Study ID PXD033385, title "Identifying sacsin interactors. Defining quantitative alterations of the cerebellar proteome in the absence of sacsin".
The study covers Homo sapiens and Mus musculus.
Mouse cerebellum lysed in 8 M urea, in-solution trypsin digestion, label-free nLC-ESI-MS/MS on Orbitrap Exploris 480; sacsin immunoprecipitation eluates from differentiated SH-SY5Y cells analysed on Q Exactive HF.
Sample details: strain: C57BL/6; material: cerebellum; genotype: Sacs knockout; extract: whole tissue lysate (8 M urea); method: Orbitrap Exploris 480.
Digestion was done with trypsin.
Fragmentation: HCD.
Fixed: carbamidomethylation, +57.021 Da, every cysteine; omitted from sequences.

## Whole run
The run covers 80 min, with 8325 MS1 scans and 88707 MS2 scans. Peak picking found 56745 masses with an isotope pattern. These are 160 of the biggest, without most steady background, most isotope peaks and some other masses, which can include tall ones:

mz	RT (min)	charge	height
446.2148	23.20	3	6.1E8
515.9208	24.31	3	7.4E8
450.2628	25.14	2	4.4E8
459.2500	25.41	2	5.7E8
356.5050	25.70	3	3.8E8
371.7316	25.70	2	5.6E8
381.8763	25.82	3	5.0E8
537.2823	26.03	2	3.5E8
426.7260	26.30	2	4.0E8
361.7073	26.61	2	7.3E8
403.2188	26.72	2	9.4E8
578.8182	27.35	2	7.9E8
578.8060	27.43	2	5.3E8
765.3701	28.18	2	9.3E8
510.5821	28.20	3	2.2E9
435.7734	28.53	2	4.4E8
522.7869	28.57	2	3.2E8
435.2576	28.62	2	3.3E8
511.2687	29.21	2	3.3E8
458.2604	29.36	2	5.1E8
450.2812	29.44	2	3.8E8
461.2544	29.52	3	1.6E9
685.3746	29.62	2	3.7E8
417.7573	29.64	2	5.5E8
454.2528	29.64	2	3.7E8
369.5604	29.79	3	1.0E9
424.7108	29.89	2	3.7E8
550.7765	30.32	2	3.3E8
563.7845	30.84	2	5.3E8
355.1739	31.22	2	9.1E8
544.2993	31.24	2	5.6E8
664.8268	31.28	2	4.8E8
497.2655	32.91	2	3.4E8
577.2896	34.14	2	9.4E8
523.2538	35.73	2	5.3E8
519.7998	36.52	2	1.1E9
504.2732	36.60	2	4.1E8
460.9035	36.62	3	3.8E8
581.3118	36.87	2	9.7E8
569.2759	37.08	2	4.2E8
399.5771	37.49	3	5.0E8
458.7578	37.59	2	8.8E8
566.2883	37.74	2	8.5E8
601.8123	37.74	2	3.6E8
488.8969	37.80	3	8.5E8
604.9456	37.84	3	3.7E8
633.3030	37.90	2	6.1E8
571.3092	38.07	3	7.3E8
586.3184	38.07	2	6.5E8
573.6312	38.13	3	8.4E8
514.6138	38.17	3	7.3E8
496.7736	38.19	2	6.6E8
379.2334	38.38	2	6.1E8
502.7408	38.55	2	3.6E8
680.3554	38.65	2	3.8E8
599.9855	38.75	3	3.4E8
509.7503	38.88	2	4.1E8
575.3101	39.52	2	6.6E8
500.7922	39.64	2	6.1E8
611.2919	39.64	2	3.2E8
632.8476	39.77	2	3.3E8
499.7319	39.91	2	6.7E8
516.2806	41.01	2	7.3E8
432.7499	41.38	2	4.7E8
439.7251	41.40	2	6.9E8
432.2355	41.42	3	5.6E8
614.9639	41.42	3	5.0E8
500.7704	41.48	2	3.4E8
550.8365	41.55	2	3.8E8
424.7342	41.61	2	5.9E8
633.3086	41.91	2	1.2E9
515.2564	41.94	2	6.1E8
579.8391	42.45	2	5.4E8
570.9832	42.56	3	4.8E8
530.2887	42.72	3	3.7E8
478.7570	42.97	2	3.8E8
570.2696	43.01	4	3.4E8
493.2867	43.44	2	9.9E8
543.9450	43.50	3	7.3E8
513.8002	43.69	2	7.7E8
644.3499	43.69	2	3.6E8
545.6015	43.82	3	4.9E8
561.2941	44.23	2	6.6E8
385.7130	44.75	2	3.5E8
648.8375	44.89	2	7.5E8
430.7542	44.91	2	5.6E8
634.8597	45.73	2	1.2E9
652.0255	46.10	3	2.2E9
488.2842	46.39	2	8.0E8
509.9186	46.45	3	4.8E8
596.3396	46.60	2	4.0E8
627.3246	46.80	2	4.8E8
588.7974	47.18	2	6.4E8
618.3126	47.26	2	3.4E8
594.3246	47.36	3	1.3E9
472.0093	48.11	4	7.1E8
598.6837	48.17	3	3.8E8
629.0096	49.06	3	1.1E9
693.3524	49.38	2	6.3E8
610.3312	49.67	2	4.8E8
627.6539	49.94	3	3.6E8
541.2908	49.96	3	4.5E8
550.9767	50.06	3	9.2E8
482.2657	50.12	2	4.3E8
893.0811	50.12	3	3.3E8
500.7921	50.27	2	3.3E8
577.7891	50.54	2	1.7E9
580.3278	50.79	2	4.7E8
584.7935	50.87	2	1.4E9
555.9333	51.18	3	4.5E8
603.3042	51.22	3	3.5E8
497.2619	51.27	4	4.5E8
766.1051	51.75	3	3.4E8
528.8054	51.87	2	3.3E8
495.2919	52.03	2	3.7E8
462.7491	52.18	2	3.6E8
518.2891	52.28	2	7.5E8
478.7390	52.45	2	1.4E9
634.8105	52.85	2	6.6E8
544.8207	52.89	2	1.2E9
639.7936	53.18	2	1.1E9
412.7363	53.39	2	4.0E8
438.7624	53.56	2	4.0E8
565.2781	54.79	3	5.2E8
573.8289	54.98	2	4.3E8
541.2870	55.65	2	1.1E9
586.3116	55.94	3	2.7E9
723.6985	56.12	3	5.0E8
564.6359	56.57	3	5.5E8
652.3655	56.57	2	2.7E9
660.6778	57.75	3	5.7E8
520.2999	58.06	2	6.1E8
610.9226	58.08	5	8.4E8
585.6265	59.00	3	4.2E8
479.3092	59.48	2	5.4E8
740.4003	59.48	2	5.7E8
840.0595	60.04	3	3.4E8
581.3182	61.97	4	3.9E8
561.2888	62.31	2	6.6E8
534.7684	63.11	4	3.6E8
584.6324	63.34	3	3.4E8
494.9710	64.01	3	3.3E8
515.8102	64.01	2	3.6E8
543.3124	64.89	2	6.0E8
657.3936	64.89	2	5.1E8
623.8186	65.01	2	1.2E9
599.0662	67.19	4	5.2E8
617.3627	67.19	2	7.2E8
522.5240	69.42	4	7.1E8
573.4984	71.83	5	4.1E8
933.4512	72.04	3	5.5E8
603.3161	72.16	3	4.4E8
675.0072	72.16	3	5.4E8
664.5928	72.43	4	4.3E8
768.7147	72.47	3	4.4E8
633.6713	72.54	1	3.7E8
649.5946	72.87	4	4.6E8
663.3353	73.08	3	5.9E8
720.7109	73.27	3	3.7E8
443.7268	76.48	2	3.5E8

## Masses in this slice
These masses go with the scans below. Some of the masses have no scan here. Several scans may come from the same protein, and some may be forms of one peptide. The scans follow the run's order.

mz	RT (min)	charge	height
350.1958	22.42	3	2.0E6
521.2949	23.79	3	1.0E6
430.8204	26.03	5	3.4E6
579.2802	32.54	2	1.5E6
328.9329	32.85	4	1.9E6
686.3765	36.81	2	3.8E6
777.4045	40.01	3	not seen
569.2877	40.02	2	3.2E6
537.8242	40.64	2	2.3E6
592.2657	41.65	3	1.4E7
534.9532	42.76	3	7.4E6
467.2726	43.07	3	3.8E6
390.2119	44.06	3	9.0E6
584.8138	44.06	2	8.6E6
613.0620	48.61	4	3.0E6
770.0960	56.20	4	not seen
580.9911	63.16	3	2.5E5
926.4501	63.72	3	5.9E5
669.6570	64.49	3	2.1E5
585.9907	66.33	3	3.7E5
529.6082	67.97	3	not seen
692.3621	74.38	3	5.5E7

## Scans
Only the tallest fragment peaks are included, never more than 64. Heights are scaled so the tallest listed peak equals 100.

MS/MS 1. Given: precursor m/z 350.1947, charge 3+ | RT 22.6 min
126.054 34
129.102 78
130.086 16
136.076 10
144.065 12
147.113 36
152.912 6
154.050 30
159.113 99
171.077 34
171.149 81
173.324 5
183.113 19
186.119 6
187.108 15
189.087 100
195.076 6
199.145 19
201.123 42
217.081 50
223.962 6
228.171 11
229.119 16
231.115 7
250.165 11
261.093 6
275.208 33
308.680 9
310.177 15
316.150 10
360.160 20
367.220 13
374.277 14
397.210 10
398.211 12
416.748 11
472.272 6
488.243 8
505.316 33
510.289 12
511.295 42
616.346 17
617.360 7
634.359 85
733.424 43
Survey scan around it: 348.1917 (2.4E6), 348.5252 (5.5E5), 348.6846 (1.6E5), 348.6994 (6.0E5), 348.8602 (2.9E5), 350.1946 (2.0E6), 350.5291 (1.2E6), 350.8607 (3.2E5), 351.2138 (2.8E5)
Top hit: SEVVEMVKK, 0.99
From: Phospholipid-transporting ATPase IA (Atp8a1, P70704)
Peak labels: {"y1-H2O": 129.102, "y1-NH3": 130.086, "y1": 147.113, "int(VV-CO)": 171.149, "a2": 189.087, "int(VV)": 199.145, "int(EV-CO)": 201.123, "b2": 217.081, "int(VK)": 228.171, "int(EV)": 229.119, "int(MV)": 231.115, "int(EM)": 261.093, "y2": 275.208, "y5-H2O²⁺": 308.680, "b3": 316.150, "int(VEM)": 360.160, "y6²⁺": 367.220, "y3": 374.277, "b4-H2O": 397.210, "y7²⁺": 416.748, "y8-H2O²⁺": 472.272, "y4": 505.316, "y5-H2O": 616.346, "y5": 634.359, "y6": 733.424}

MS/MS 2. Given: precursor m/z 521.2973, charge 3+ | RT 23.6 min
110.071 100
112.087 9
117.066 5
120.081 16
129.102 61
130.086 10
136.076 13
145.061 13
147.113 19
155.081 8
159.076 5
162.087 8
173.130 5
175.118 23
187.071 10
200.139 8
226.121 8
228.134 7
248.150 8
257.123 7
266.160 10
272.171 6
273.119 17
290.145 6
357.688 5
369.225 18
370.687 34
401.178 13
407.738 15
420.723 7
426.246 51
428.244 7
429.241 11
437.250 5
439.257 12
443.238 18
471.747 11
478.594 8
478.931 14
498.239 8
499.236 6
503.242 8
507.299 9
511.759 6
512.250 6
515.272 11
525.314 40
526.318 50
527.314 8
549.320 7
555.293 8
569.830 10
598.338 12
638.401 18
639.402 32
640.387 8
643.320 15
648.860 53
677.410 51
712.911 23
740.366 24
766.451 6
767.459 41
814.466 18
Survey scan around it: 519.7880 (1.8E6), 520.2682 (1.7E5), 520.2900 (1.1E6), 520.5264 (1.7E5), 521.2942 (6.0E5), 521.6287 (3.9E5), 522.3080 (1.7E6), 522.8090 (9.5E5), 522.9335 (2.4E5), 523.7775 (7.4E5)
Top hit: HKTGPNLHGLFGRK, 0.90
From: Cytochrome c, somatic (Cycs, P62897)
Peak labels: {"H immonium": 110.071, "R-NH3 immonium": 112.087, "F immonium": 120.081, "y1-H2O": 129.102, "y1-NH3": 130.086, "y1": 147.113, "b2-H2O": 248.150, "b2": 266.160, "y7²⁺": 407.738, "b8²⁺": 443.238, "b9²⁺": 471.747, "y4": 507.299, "y10²⁺": 569.830, "y11²⁺": 598.338, "y12²⁺": 648.860, "y6": 677.410, "y13²⁺": 712.911, "y7": 814.466}
Likely co-fragmented peptide: SGQQIVGPPR, charge 2, m/z 519.79; its peaks: b2 145.061, y1 175.118, y2 272.171, b3 273.119, y3 369.225, b4 401.178, y4 426.246, y5 525.314, y6 638.401

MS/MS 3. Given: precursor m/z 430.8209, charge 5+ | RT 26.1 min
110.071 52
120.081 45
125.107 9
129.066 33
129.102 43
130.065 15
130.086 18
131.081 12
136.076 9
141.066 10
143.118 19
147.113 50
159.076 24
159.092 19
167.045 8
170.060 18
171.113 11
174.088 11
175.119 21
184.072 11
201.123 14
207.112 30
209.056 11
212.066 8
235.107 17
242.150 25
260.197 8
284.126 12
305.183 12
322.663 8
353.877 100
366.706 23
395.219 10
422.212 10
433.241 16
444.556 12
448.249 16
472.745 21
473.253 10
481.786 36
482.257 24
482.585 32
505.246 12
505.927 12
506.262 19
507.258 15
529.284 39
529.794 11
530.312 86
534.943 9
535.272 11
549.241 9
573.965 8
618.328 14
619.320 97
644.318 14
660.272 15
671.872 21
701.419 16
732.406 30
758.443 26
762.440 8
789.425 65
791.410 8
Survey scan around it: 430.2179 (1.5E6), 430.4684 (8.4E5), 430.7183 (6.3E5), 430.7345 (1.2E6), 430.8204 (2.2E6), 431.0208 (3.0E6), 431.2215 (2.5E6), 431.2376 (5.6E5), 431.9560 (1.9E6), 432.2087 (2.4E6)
Top hit: NNWQGAHPADPGNRPHLIR, 0.60; none of these, 0.40
From: Myelin basic protein (Mbp, P04370), if the peptide is right
Peak labels: {"H immonium": 110.071, "W immonium": 159.092, "y1": 175.119, "b2-NH3": 212.066, "int(PAD)": 284.126, "y9³⁺": 353.877, "y12³⁺": 448.249, "y8²⁺": 481.786, "y9²⁺": 530.312, "y12²⁺": 671.872}

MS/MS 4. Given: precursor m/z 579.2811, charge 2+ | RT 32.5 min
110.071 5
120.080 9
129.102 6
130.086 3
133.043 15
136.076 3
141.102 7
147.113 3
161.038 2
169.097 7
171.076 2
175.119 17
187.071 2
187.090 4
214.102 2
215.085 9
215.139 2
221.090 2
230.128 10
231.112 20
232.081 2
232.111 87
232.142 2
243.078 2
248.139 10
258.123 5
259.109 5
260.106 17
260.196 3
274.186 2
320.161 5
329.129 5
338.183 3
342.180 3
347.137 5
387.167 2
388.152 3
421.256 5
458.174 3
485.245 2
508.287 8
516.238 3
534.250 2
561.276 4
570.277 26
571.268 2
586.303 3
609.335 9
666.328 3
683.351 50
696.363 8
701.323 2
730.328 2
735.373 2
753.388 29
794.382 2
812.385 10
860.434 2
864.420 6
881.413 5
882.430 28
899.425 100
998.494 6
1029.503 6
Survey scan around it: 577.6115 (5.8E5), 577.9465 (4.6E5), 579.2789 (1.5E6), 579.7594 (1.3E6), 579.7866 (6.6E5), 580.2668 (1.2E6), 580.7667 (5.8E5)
Top hit: QFEGSTSFVR, 0.99
From: Syntaxin-binding protein 6 (Stxbp6, Q3TYA4)
Peak labels: {"F immonium": 120.080, "y1": 175.119, "a2": 248.139, "b2-H2O": 258.123, "b2-NH3": 259.109, "y2": 274.186, "b3-H2O": 387.167, "b3-NH3": 388.152, "y3": 421.256, "y4": 508.287, "prec-H2O²⁺": 570.277, "y5": 609.335, "y6": 696.363, "y7-H2O": 735.373, "y7": 753.388, "y8-H2O": 864.420, "y8": 882.430, "y9": 1029.503}
Likely co-fragmented peptide: CVSEPTFYR, charge 2, m/z 579.76; its peaks: b2 260.106, y2 338.183, b3 347.137, y5 683.351, y7 899.425, y8 998.494

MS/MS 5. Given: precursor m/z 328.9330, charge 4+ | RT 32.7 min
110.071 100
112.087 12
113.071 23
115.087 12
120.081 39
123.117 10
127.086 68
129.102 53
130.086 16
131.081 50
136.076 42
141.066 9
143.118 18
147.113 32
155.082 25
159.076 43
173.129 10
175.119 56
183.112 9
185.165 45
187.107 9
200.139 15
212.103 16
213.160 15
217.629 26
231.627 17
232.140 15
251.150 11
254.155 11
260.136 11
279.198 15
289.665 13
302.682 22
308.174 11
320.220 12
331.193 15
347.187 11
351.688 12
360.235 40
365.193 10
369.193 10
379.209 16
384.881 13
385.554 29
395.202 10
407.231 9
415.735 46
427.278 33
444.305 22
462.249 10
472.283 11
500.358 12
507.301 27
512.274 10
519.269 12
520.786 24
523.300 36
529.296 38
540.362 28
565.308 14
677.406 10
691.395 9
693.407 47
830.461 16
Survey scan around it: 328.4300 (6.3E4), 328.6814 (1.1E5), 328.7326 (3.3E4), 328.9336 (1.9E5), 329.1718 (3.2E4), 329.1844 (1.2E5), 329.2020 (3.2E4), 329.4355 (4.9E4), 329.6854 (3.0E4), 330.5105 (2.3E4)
Relative to scan 2, this peptide measures about 249.17 Da lighter. Shared peaks include scan 2's y1, y4 and y6.
Top hit: TGPNLH[Oxidation]GLFGRK, 0.65; none of these, 0.35
From: Cytochrome c, somatic (Cycs, P62897), if the peptide is right
Peak labels: {"H immonium": 110.071, "R-NH3 immonium": 112.087, "F immonium": 120.081, "y1-H2O": 129.102, "y1-NH3": 130.086, "a2": 131.081, "b2-H2O": 141.066, "y1": 147.113, "b2": 159.076, "y4²⁺": 254.155, "y3": 360.235, "y10³⁺": 385.554, "b8-NH3²⁺": 395.202, "y7²⁺": 415.735, "y8²⁺": 472.283, "y4": 507.301, "y9-NH3²⁺": 520.786, "y9²⁺": 529.296, "y6": 677.406, "y7": 830.461}

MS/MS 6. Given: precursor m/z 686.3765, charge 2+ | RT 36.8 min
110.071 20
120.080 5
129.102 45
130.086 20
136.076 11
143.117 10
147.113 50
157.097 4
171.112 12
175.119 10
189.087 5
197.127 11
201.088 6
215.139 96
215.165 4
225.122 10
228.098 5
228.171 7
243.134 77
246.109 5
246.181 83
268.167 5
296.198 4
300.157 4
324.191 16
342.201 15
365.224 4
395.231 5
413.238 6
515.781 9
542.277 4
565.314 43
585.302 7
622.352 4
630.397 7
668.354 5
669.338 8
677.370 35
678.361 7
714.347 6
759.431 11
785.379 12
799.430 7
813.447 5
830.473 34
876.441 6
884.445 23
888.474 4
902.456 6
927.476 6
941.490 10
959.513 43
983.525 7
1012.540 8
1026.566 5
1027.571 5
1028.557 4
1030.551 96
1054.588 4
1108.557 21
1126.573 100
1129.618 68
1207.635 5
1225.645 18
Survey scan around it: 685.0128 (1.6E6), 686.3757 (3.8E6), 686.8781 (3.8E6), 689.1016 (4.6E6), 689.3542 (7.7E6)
Top hit: EIVAEAERLDVK, 0.99
From: Eukaryotic translation initiation factor 5 (Eif5, P59325)
Peak labels: {"y1-H2O": 129.102, "y1-NH3": 130.086, "int(VA-CO)": 143.117, "y1": 147.113, "int(VA)": 171.112, "int(AE)": 201.088, "a2": 215.139, "b2-H2O": 225.122, "y2-H2O": 228.171, "b2": 243.134, "y2": 246.181, "int(VAE)": 300.157, "b3-H2O": 324.191, "b3": 342.201, "b4-H2O": 395.231, "b4": 413.238, "y9²⁺": 515.781, "b5": 542.277, "y10²⁺": 565.314, "y5": 630.397, "prec-H2O²⁺": 677.370, "y6": 759.431, "y7-NH3": 813.447, "y7": 830.473, "y8": 959.513, "y9-H2O": 1012.540, "y9": 1030.551, "b10-H2O": 1108.557, "b10": 1126.573, "y10": 1129.618, "b11-H2O": 1207.635, "b11": 1225.645}

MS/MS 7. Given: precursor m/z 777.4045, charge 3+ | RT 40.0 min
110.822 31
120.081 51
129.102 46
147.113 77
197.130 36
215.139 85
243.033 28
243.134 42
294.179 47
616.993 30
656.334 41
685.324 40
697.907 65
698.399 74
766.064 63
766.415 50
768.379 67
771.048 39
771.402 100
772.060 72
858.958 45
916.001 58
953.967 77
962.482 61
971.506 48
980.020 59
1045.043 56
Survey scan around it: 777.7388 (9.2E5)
Top hit: ELEQNANHPHRIEIQNIFK, 0.99
From: BAG family molecular chaperone regulator 5 (Bag5, Q8CI32)
Peak labels: {"F immonium": 120.081, "y1-H2O": 129.102, "y1": 147.113, "a2": 215.139, "b2": 243.134, "y2": 294.179, "b6": 685.324, "y11²⁺": 697.907, "y12²⁺": 766.415, "prec-H2O³⁺": 771.402, "y14²⁺": 858.958, "y15²⁺": 916.001, "b16-NH3²⁺": 953.967, "b16²⁺": 962.482, "y16-NH3²⁺": 971.506, "y16²⁺": 980.020}

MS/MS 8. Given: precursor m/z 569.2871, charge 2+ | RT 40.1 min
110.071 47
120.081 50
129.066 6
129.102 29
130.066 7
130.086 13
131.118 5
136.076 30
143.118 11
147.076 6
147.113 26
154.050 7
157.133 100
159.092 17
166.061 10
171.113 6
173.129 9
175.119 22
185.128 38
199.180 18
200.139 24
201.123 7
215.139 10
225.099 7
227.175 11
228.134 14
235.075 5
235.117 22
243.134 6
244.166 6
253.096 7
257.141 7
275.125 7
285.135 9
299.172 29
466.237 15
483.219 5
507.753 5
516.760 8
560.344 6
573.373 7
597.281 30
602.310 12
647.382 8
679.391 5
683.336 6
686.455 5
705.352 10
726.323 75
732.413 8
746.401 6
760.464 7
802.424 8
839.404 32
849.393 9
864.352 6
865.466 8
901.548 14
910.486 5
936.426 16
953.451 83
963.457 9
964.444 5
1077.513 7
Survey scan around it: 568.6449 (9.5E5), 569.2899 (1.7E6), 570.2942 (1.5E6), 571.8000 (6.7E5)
Top hit: AINIEMYQR, 0.99
From: RUN and FYVE domain-containing protein 2 (Rufy2, Q8R4C2)
Peak labels: {"Y immonium": 136.076, "a2": 157.133, "y1": 175.119, "b2": 185.128, "int(IN-CO)": 200.139, "int(IE-CO)": 215.139, "int(IN)": 228.134, "int(IE)": 243.134, "b3": 299.172, "y3": 466.237, "y4": 597.281, "y5": 726.323, "y6": 839.404, "y7-NH3": 936.426, "y7": 953.451, "b8": 963.457}

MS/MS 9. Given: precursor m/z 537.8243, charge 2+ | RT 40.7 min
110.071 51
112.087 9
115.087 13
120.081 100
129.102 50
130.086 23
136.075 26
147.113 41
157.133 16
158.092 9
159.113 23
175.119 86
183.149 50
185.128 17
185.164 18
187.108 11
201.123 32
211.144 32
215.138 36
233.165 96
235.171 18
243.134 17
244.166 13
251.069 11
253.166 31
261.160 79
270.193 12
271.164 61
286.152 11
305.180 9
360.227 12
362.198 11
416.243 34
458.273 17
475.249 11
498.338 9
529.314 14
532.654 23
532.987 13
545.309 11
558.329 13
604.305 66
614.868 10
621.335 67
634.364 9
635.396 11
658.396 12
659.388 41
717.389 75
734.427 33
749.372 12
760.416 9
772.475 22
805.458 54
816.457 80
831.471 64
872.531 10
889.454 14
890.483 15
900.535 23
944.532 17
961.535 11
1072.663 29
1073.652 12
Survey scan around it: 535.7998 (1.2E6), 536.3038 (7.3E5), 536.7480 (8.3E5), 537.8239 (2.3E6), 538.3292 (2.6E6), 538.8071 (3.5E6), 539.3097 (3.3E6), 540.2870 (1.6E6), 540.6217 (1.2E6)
Top hit: IRFLEIQR, 0.99
From: Nuclear mitotic apparatus protein 1 (Numa1, E9Q7G0)
Peak labels: {"R-NH3 immonium": 112.087, "F immonium": 120.081, "y1-NH3": 158.092, "y1": 175.119, "b2-NH3": 253.166, "b2": 270.193, "y2-NH3": 286.152, "prec-NH3²⁺": 529.314, "y4": 545.309, "y5": 658.396, "b5": 659.388, "b6": 772.475, "y6": 805.458, "b7": 900.535, "y7-NH3": 944.532}

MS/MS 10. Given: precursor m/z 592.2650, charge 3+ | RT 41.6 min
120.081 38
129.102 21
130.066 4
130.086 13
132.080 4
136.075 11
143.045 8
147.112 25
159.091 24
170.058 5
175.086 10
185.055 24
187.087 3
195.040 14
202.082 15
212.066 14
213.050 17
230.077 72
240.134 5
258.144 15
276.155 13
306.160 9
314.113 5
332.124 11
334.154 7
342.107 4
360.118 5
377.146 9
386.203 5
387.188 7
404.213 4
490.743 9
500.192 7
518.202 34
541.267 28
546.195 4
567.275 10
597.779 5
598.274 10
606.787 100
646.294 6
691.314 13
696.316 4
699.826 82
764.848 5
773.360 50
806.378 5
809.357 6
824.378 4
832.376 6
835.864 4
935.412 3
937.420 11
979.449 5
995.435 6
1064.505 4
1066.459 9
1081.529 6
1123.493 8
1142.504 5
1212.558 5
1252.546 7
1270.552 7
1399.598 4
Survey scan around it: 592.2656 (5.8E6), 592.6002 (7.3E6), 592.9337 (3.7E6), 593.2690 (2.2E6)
Top hit: DNFWMTRQEYQEK, 0.99
From: Actin-related protein 2 (Actr2, P61161)
Peak labels: {"F immonium": 120.081, "y1-H2O": 129.102, "y2-NH3²⁺": 130.066, "y1-NH3": 130.086, "Y immonium": 136.075, "y1": 147.112, "W immonium": 159.091, "a2": 202.082, "b2-H2O": 212.066, "b2-NH3": 213.050, "b2": 230.077, "y2-H2O": 258.144, "y2": 276.155, "int(FW-CO)": 306.160, "int(FW)": 334.154, "b3-NH3": 360.118, "b3": 377.146, "y3-H2O": 386.203, "y3-NH3": 387.188, "y3": 404.213, "y7²⁺": 490.743, "y8²⁺": 541.267, "b4-NH3": 546.195, "y4": 567.275, "y9-H2O²⁺": 597.779, "y9-NH3²⁺": 598.274, "y9²⁺": 606.787, "y10-NH3²⁺": 691.314, "y5": 696.316, "y10²⁺": 699.826, "y11-NH3²⁺": 764.848, "y11²⁺": 773.360, "y6": 824.378, "y8-NH3": 1064.505, "y8": 1081.529, "y9": 1212.558}

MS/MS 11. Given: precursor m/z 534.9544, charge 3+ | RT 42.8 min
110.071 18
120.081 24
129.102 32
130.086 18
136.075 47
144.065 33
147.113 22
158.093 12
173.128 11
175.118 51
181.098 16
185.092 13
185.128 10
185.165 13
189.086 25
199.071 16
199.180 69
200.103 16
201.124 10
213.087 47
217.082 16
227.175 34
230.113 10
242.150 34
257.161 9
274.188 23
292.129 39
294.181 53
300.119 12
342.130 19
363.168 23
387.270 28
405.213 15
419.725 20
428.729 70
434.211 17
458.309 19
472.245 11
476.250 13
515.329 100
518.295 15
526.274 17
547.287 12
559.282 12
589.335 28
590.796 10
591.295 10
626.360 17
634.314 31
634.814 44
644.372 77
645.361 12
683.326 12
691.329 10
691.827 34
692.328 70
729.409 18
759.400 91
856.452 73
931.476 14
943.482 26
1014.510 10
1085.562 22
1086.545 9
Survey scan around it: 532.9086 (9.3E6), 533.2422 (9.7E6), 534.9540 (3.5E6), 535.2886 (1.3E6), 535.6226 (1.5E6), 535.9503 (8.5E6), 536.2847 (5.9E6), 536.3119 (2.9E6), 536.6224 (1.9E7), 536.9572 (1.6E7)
Top hit: IIYQAASPDEGALVR, 0.99
From: Phospholipid-transporting ATPase IA (Atp8a1, P70704)
Peak labels: {"Y immonium": 136.075, "y1-NH3": 158.093, "y1": 175.118, "int(SP)": 185.092, "int(AL)": 185.128, "a2": 199.180, "int(QA)": 200.103, "int(PD)": 213.087, "b2": 227.175, "int(AAS)": 230.113, "int(GAL)": 242.150, "y2-NH3": 257.161, "y2": 274.188, "int(YQ)": 292.129, "int(SPD)": 300.119, "int(PDE)": 342.130, "int(YQA)": 363.168, "y3": 387.270, "y12³⁺": 405.213, "y8-H2O²⁺": 419.725, "y8²⁺": 428.729, "y4": 458.309, "y9²⁺": 472.245, "int(IYQA)": 476.250, "y5": 515.329, "b4": 518.295, "b5": 589.335, "y6-H2O": 626.360, "y6": 644.372, "y7": 759.400, "y8": 856.452, "y9": 943.482, "y10": 1014.510, "y11": 1085.562}

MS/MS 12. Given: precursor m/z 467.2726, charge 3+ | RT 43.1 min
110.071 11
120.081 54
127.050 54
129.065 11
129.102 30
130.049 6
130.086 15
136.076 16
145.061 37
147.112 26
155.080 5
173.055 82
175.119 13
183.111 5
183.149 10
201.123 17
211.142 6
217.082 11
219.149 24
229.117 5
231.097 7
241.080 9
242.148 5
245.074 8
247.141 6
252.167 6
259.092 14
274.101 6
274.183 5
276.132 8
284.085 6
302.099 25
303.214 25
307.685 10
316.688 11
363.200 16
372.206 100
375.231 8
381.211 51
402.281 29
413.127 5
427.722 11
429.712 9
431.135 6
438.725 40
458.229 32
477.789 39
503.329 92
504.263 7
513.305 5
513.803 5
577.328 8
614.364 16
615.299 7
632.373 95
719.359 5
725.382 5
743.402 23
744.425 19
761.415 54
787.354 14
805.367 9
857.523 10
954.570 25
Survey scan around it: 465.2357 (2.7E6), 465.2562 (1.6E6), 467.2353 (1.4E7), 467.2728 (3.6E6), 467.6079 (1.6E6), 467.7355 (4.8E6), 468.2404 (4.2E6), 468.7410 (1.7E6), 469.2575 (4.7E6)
Top hit: VFGAAPLENVVRK, 0.99
From: Nrf1 protein (Nrf1, Q99K73)
Peak labels: {"F immonium": 120.081, "y1-H2O": 129.102, "y1-NH3": 130.086, "y1": 147.112, "a2": 219.149, "b2": 247.141, "int(FGA)": 276.132, "y2": 303.214, "y3": 402.281, "y8²⁺": 477.789, "y9²⁺": 513.305, "y9²⁺ 13C": 513.803, "y11²⁺": 577.328, "y6": 744.425, "y7": 857.523, "y8": 954.570}

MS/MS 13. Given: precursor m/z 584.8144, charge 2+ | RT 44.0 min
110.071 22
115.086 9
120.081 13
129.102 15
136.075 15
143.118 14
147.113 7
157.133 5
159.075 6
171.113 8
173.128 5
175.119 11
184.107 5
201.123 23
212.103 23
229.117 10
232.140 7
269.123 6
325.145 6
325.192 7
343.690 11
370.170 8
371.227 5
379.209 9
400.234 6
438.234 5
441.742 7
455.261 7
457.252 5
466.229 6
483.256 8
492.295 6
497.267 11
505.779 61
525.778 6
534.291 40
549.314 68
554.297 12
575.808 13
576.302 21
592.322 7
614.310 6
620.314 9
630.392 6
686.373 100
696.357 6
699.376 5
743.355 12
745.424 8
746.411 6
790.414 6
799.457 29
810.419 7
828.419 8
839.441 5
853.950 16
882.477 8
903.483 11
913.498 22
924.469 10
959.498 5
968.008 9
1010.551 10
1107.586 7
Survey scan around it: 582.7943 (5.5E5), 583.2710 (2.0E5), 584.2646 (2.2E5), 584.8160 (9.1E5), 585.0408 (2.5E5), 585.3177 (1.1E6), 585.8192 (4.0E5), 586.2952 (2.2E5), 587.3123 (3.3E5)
Top hit: TGPNLHGLFGR, 0.99
From: Cytochrome c, somatic (Cycs, P62897)
Peak labels: {"H immonium": 110.071, "F immonium": 120.081, "int(GL-CO)": 143.118, "b2": 159.075, "int(GL)": 171.113, "y1": 175.119, "int(PN-CO)": 184.107, "int(PN)": 212.103, "y2": 232.140, "int(GPN)": 269.123, "y6²⁺": 343.690, "b4": 370.170, "y3": 379.209, "y7²⁺": 400.234, "a5": 455.261, "y8²⁺": 457.252, "b5-NH3": 466.229, "b5": 483.256, "y4": 492.295, "y9-NH3²⁺": 497.267, "y9²⁺": 505.779, "y10-NH3²⁺": 525.778, "y10²⁺": 534.291, "y5": 549.314, "prec-H2O²⁺": 575.808, "prec-NH3²⁺": 576.302, "a6": 592.322, "b6": 620.314, "y6": 686.373, "b8": 790.414, "y7": 799.457, "y8": 913.498, "y9": 1010.551}

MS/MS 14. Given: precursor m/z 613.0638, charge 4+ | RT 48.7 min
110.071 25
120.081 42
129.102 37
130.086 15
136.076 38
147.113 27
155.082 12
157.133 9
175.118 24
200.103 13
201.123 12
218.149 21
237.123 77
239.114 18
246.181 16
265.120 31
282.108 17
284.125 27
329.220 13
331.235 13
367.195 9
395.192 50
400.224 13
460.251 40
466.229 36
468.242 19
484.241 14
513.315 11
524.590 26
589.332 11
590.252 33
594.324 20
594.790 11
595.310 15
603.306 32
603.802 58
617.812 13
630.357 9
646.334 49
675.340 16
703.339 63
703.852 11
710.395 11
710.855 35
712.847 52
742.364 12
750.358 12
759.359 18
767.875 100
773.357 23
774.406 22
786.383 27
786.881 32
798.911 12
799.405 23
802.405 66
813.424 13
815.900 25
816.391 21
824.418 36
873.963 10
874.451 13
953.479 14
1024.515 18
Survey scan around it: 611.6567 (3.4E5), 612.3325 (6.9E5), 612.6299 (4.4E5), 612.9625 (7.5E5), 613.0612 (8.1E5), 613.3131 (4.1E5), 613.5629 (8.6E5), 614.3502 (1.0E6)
Top hit: RNMGMIVINEGSLDGTRETLSR, 0.90
From: Phospholipid-transporting ATPase IA (Atp8a1, P70704)
Peak labels: {"y1": 175.118, "y8²⁺": 460.251, "b5": 590.252, "y12²⁺": 646.334, "a6": 675.340, "b6": 703.339, "y13²⁺": 710.855, "y14-NH3²⁺": 759.359, "y14²⁺": 767.875, "a7": 774.406, "b7": 802.405, "y15-NH3²⁺": 815.900, "y15²⁺": 824.418, "y19²⁺": 1024.515}

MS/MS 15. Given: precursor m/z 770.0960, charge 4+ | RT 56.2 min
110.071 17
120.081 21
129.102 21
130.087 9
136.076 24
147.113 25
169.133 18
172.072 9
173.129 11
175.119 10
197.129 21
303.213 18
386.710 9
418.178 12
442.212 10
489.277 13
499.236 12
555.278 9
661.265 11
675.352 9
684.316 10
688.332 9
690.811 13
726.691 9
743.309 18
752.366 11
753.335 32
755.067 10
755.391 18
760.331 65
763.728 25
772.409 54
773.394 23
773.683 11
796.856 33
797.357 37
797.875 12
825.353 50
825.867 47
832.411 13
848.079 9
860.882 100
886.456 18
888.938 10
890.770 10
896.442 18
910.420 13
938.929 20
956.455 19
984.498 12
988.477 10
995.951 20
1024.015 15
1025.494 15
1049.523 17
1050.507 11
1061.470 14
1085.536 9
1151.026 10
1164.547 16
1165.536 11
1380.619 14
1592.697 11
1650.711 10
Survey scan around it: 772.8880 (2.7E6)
Top hit: MSAQENVPVMNGVAGPDSEDYNPWADRK, 0.99
From: BAR/IMD domain-containing adapter protein 2 (Baiap2, Q8BKX1)
Peak labels: {"y1-H2O": 129.102, "y1-NH3": 130.087, "Y immonium": 136.076, "y1": 147.113, "int(VP-CO)": 169.133, "int(NG)": 172.072, "int(VP)": 197.129, "y2": 303.213, "y6²⁺": 386.710, "b4": 418.178, "int(PVMN)": 442.212, "y4": 489.277, "int(PVMNG)": 499.236, "b6": 661.265, "y5": 675.352, "y11²⁺": 690.811, "b7-NH3": 743.309, "y6-NH3": 755.391, "b7": 760.331, "y6": 772.409, "y13²⁺": 796.856, "y13²⁺ 13C": 797.357, "y14²⁺": 825.353, "y15²⁺": 860.882, "y7": 886.456, "y16²⁺": 910.420, "y17²⁺": 938.929, "b9": 956.455, "y18²⁺": 995.951, "y8": 1049.523, "y19²⁺": 1061.470, "y21-NH3²⁺": 1151.026, "y9": 1164.547, "y11": 1380.619, "y13": 1592.697}

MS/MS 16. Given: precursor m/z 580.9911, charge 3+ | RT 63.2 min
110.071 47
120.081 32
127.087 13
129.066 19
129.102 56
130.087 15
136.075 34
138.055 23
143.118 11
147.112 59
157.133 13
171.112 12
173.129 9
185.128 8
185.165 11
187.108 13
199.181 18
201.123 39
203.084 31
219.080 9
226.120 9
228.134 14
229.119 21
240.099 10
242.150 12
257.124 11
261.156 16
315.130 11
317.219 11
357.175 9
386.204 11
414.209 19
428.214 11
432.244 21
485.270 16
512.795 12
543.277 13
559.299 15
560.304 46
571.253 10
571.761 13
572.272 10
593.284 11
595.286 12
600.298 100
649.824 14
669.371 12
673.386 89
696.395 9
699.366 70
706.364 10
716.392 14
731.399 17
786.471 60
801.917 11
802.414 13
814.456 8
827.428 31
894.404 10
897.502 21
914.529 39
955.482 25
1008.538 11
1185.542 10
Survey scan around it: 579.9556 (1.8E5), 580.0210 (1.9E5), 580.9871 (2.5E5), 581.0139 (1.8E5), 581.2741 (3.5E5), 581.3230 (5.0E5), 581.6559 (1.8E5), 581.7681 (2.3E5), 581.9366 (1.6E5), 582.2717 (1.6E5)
Top hit: KQEVDVQQLIQDAVK, 0.90
From: Gasdermin-E (Gsdme, Q9Z2D3)
Peak labels: {"b2-H2O²⁺": 120.081, "y1-H2O": 129.102, "y1-NH3": 130.087, "int(AV-CO)": 143.118, "y1": 147.112, "int(AV)": 171.112, "int(EV-CO)": 201.123, "int(VQ)": 228.134, "int(EV)": 229.119, "int(QL)": 242.150, "int(QQ)": 257.124, "int(QDA)": 315.130, "y3": 317.219, "int(QEV)": 357.175, "b3": 386.204, "int(IQDA)": 428.214, "y4": 432.244, "b4": 485.270, "y9-H2O²⁺": 512.795, "y5-NH3": 543.277, "y5": 560.304, "b5": 600.298, "y12-H2O²⁺": 669.371, "y6": 673.386, "b6": 699.366, "y7": 786.471, "b7": 827.428, "y8-NH3": 897.502, "y8": 914.529, "b8": 955.482}

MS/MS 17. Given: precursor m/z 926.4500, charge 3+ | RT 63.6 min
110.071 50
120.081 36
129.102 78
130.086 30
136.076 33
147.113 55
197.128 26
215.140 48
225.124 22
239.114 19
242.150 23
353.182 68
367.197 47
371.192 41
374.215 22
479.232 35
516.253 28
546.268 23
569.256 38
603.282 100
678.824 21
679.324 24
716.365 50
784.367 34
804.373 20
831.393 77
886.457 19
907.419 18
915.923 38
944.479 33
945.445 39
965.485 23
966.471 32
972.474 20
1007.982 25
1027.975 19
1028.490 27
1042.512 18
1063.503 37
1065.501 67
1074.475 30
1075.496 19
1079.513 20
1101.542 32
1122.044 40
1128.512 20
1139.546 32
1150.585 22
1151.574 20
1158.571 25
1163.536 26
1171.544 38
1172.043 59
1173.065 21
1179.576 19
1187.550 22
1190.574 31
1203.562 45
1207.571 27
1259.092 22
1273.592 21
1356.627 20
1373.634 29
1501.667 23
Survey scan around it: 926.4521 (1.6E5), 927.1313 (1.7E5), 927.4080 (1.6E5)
Top hit: ELQYIDAISNKQGELENYVSDGYK with an M+1 precursor, 0.99
From: BAR/IMD domain-containing adapter protein 2 (Baiap2, Q8BKX1)
Peak labels: {"y1-H2O": 129.102, "y1-NH3": 130.086, "Y immonium": 136.076, "y1": 147.113, "a2": 215.140, "b2-H2O": 225.124, "int(LQ)": 242.150, "b3-H2O": 353.182, "y3": 367.197, "b3": 371.192, "b4-H2O": 516.253, "y5": 569.256, "y7": 831.393, "y16-NH3²⁺": 907.419, "y16²⁺": 915.923, "y8": 945.445, "y17²⁺": 972.474, "y18²⁺": 1007.982, "y19²⁺": 1065.501, "y9": 1074.475, "y20²⁺": 1122.044, "b20-NH3²⁺": 1139.546, "y10": 1187.550, "y21²⁺": 1203.562, "y22-NH3²⁺": 1259.092, "y12": 1373.634, "y13": 1501.667}

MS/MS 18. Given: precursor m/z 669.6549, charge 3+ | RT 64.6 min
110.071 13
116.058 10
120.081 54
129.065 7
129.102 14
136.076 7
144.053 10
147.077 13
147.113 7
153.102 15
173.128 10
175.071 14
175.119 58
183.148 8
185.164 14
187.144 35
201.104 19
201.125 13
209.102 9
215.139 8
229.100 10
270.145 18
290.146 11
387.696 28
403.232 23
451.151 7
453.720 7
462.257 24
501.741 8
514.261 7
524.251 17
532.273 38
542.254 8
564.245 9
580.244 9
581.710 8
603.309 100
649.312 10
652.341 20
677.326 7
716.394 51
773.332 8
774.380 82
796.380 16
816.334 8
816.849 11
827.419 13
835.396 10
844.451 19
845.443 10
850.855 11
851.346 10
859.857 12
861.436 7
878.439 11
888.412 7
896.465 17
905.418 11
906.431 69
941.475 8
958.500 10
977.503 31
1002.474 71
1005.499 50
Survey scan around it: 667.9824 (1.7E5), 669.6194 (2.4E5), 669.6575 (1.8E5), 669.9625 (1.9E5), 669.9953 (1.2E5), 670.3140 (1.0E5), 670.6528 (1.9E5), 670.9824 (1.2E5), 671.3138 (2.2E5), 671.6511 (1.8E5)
Top hit: DIFRSDTAVPMPLMEER, 0.90
From: Queuosine 5'-phosphate N-glycosylase/hydrolase (QNG1, G3X8U3)
Peak labels: {"F immonium": 120.081, "y1": 175.119, "a2": 201.125, "y6²⁺": 387.696, "b8²⁺": 453.720, "y8²⁺": 501.741, "y4": 564.245, "y5": 677.326, "y6": 774.380, "b7": 835.396, "a8": 878.439, "b8-H2O": 888.412, "y7": 905.418, "b8": 906.431, "a9": 977.503, "y8": 1002.474, "b9": 1005.499}

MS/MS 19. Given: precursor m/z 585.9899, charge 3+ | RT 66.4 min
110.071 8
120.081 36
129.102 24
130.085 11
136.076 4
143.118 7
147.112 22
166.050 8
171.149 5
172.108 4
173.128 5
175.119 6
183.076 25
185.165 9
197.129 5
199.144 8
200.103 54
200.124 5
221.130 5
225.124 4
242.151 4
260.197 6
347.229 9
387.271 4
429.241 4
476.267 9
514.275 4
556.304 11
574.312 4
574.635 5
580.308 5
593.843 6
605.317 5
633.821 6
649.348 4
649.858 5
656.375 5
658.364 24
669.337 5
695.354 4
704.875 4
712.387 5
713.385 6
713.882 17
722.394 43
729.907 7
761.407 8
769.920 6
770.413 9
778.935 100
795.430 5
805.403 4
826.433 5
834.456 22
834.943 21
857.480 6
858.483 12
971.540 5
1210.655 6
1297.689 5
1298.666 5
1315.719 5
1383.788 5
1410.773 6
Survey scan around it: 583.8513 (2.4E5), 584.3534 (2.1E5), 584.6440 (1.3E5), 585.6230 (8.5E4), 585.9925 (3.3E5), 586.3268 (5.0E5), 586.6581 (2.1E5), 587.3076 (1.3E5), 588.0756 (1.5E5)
Top hit: AQLQEQLRALEESLK, 0.99
From: Nuclear mitotic apparatus protein 1 (Numa1, E9Q7G0)
Peak labels: {"y1-H2O": 129.102, "y1-NH3": 130.085, "y1": 147.112, "a2": 172.108, "b2-NH3": 183.076, "b2": 200.103, "int(QL)": 242.151, "y2": 260.197, "y3": 347.229, "y4": 476.267, "y10²⁺": 593.843, "y5": 605.317, "y11²⁺": 658.364, "y12-H2O²⁺": 713.385, "y12-NH3²⁺": 713.882, "y12²⁺": 722.394, "y13²⁺": 778.935, "y14-NH3²⁺": 834.456, "y11": 1315.719}

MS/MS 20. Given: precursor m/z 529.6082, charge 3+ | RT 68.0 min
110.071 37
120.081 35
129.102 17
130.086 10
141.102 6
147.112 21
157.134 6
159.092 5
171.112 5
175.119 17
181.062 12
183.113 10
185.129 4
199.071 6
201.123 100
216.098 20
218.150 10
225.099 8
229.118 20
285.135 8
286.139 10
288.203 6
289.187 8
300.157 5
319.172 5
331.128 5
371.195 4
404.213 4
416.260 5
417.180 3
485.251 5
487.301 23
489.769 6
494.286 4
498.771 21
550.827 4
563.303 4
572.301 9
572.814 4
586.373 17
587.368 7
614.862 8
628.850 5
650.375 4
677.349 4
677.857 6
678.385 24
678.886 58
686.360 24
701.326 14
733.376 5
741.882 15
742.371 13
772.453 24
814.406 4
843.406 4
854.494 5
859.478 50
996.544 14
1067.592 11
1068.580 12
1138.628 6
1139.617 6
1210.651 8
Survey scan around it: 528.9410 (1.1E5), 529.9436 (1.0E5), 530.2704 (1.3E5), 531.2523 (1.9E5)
Top hit: SQDLFHSWVAQLR, 0.99
From: Oxysterol-binding protein (Osbpl7, A2A716)
Peak labels: {"H immonium": 110.071, "F immonium": 120.081, "W immonium": 159.092, "int(VA)": 171.112, "y1": 175.119, "b2-NH3": 199.071, "int(DL-CO)": 201.123, "b2": 216.098, "int(HS)": 225.099, "int(DL)": 229.118, "int(FH)": 285.135, "y2": 288.203, "b3": 331.128, "y3": 416.260, "int(LFHS)": 485.251, "y4": 487.301, "y8-H2O²⁺": 489.769, "y8²⁺": 498.771, "y9-H2O²⁺": 563.303, "y9²⁺": 572.301, "y5": 586.373, "y10²⁺": 628.850, "y11-H2O²⁺": 677.349, "y11-NH3²⁺": 677.857, "y11²⁺": 686.360, "y12-NH3²⁺": 741.882, "y6": 772.453, "y7": 859.478, "y8": 996.544}

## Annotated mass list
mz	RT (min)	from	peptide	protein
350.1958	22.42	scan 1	SEVVEMVKK	Atp8a1
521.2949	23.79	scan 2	HKTGPNLHGLFGRK	Cycs
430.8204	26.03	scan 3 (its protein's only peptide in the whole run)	NNWQGAHPADPGNRPHLIR (uncertain)	Mbp, if the peptide is right (rests on one peptide)
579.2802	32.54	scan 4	QFEGSTSFVR	Stxbp6
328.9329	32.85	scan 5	TGPNLH[Oxidation]GLFGRK (uncertain)	Cycs, if the peptide is right
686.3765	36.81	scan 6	EIVAEAERLDVK	Eif5
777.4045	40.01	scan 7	ELEQNANHPHRIEIQNIFK	Bag5
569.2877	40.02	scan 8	AINIEMYQR	Rufy2
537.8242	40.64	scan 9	IRFLEIQR	Numa1
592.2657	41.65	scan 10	DNFWMTRQEYQEK	Actr2
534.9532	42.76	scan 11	IIYQAASPDEGALVR	Atp8a1
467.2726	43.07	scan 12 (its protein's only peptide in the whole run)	VFGAAPLENVVRK	Nrf1 (rests on one peptide)
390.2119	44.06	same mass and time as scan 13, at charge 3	TGPNLHGLFGR	Cycs
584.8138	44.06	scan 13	TGPNLHGLFGR	Cycs
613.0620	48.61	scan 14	RNMGMIVINEGSLDGTRETLSR	Atp8a1
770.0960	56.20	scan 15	MSAQENVPVMNGVAGPDSEDYNPWADRK	Baiap2
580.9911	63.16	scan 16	KQEVDVQQLIQDAVK	Gsdme
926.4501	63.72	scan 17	ELQYIDAISNKQGELENYVSDGYK with an M+1 precursor	Baiap2
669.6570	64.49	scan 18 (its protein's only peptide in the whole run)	DIFRSDTAVPMPLMEER	QNG1 (rests on one peptide)
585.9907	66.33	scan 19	AQLQEQLRALEESLK	Numa1
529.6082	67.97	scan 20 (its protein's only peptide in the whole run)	SQDLFHSWVAQLR	Osbpl7 (rests on one peptide)
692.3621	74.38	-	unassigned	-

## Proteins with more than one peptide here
- Scans 1, 11 and 14: 3 peptides of Phospholipid-transporting ATPase IA (Atp8a1, P70704). These scans cover residues 499-513, 704-725 and 782-790 of its 1164 residues.
- Scans 2 and 13: 2 peptides of Cytochrome c, somatic (Cycs, P62897). These scans cover residues 27-40 of its 105 residues. Scan 5 may belong here too.
- Scans 9 and 19: 2 peptides of Nuclear mitotic apparatus protein 1 (Numa1, E9Q7G0). These scans cover residues 177-184 and 692-706 of its 2094 residues.
- Scans 15 and 17: 2 peptides of BAR/IMD domain-containing adapter protein 2 (Baiap2, Q8BKX1). These scans cover residues 161-184 and 291-318 of its 535 residues.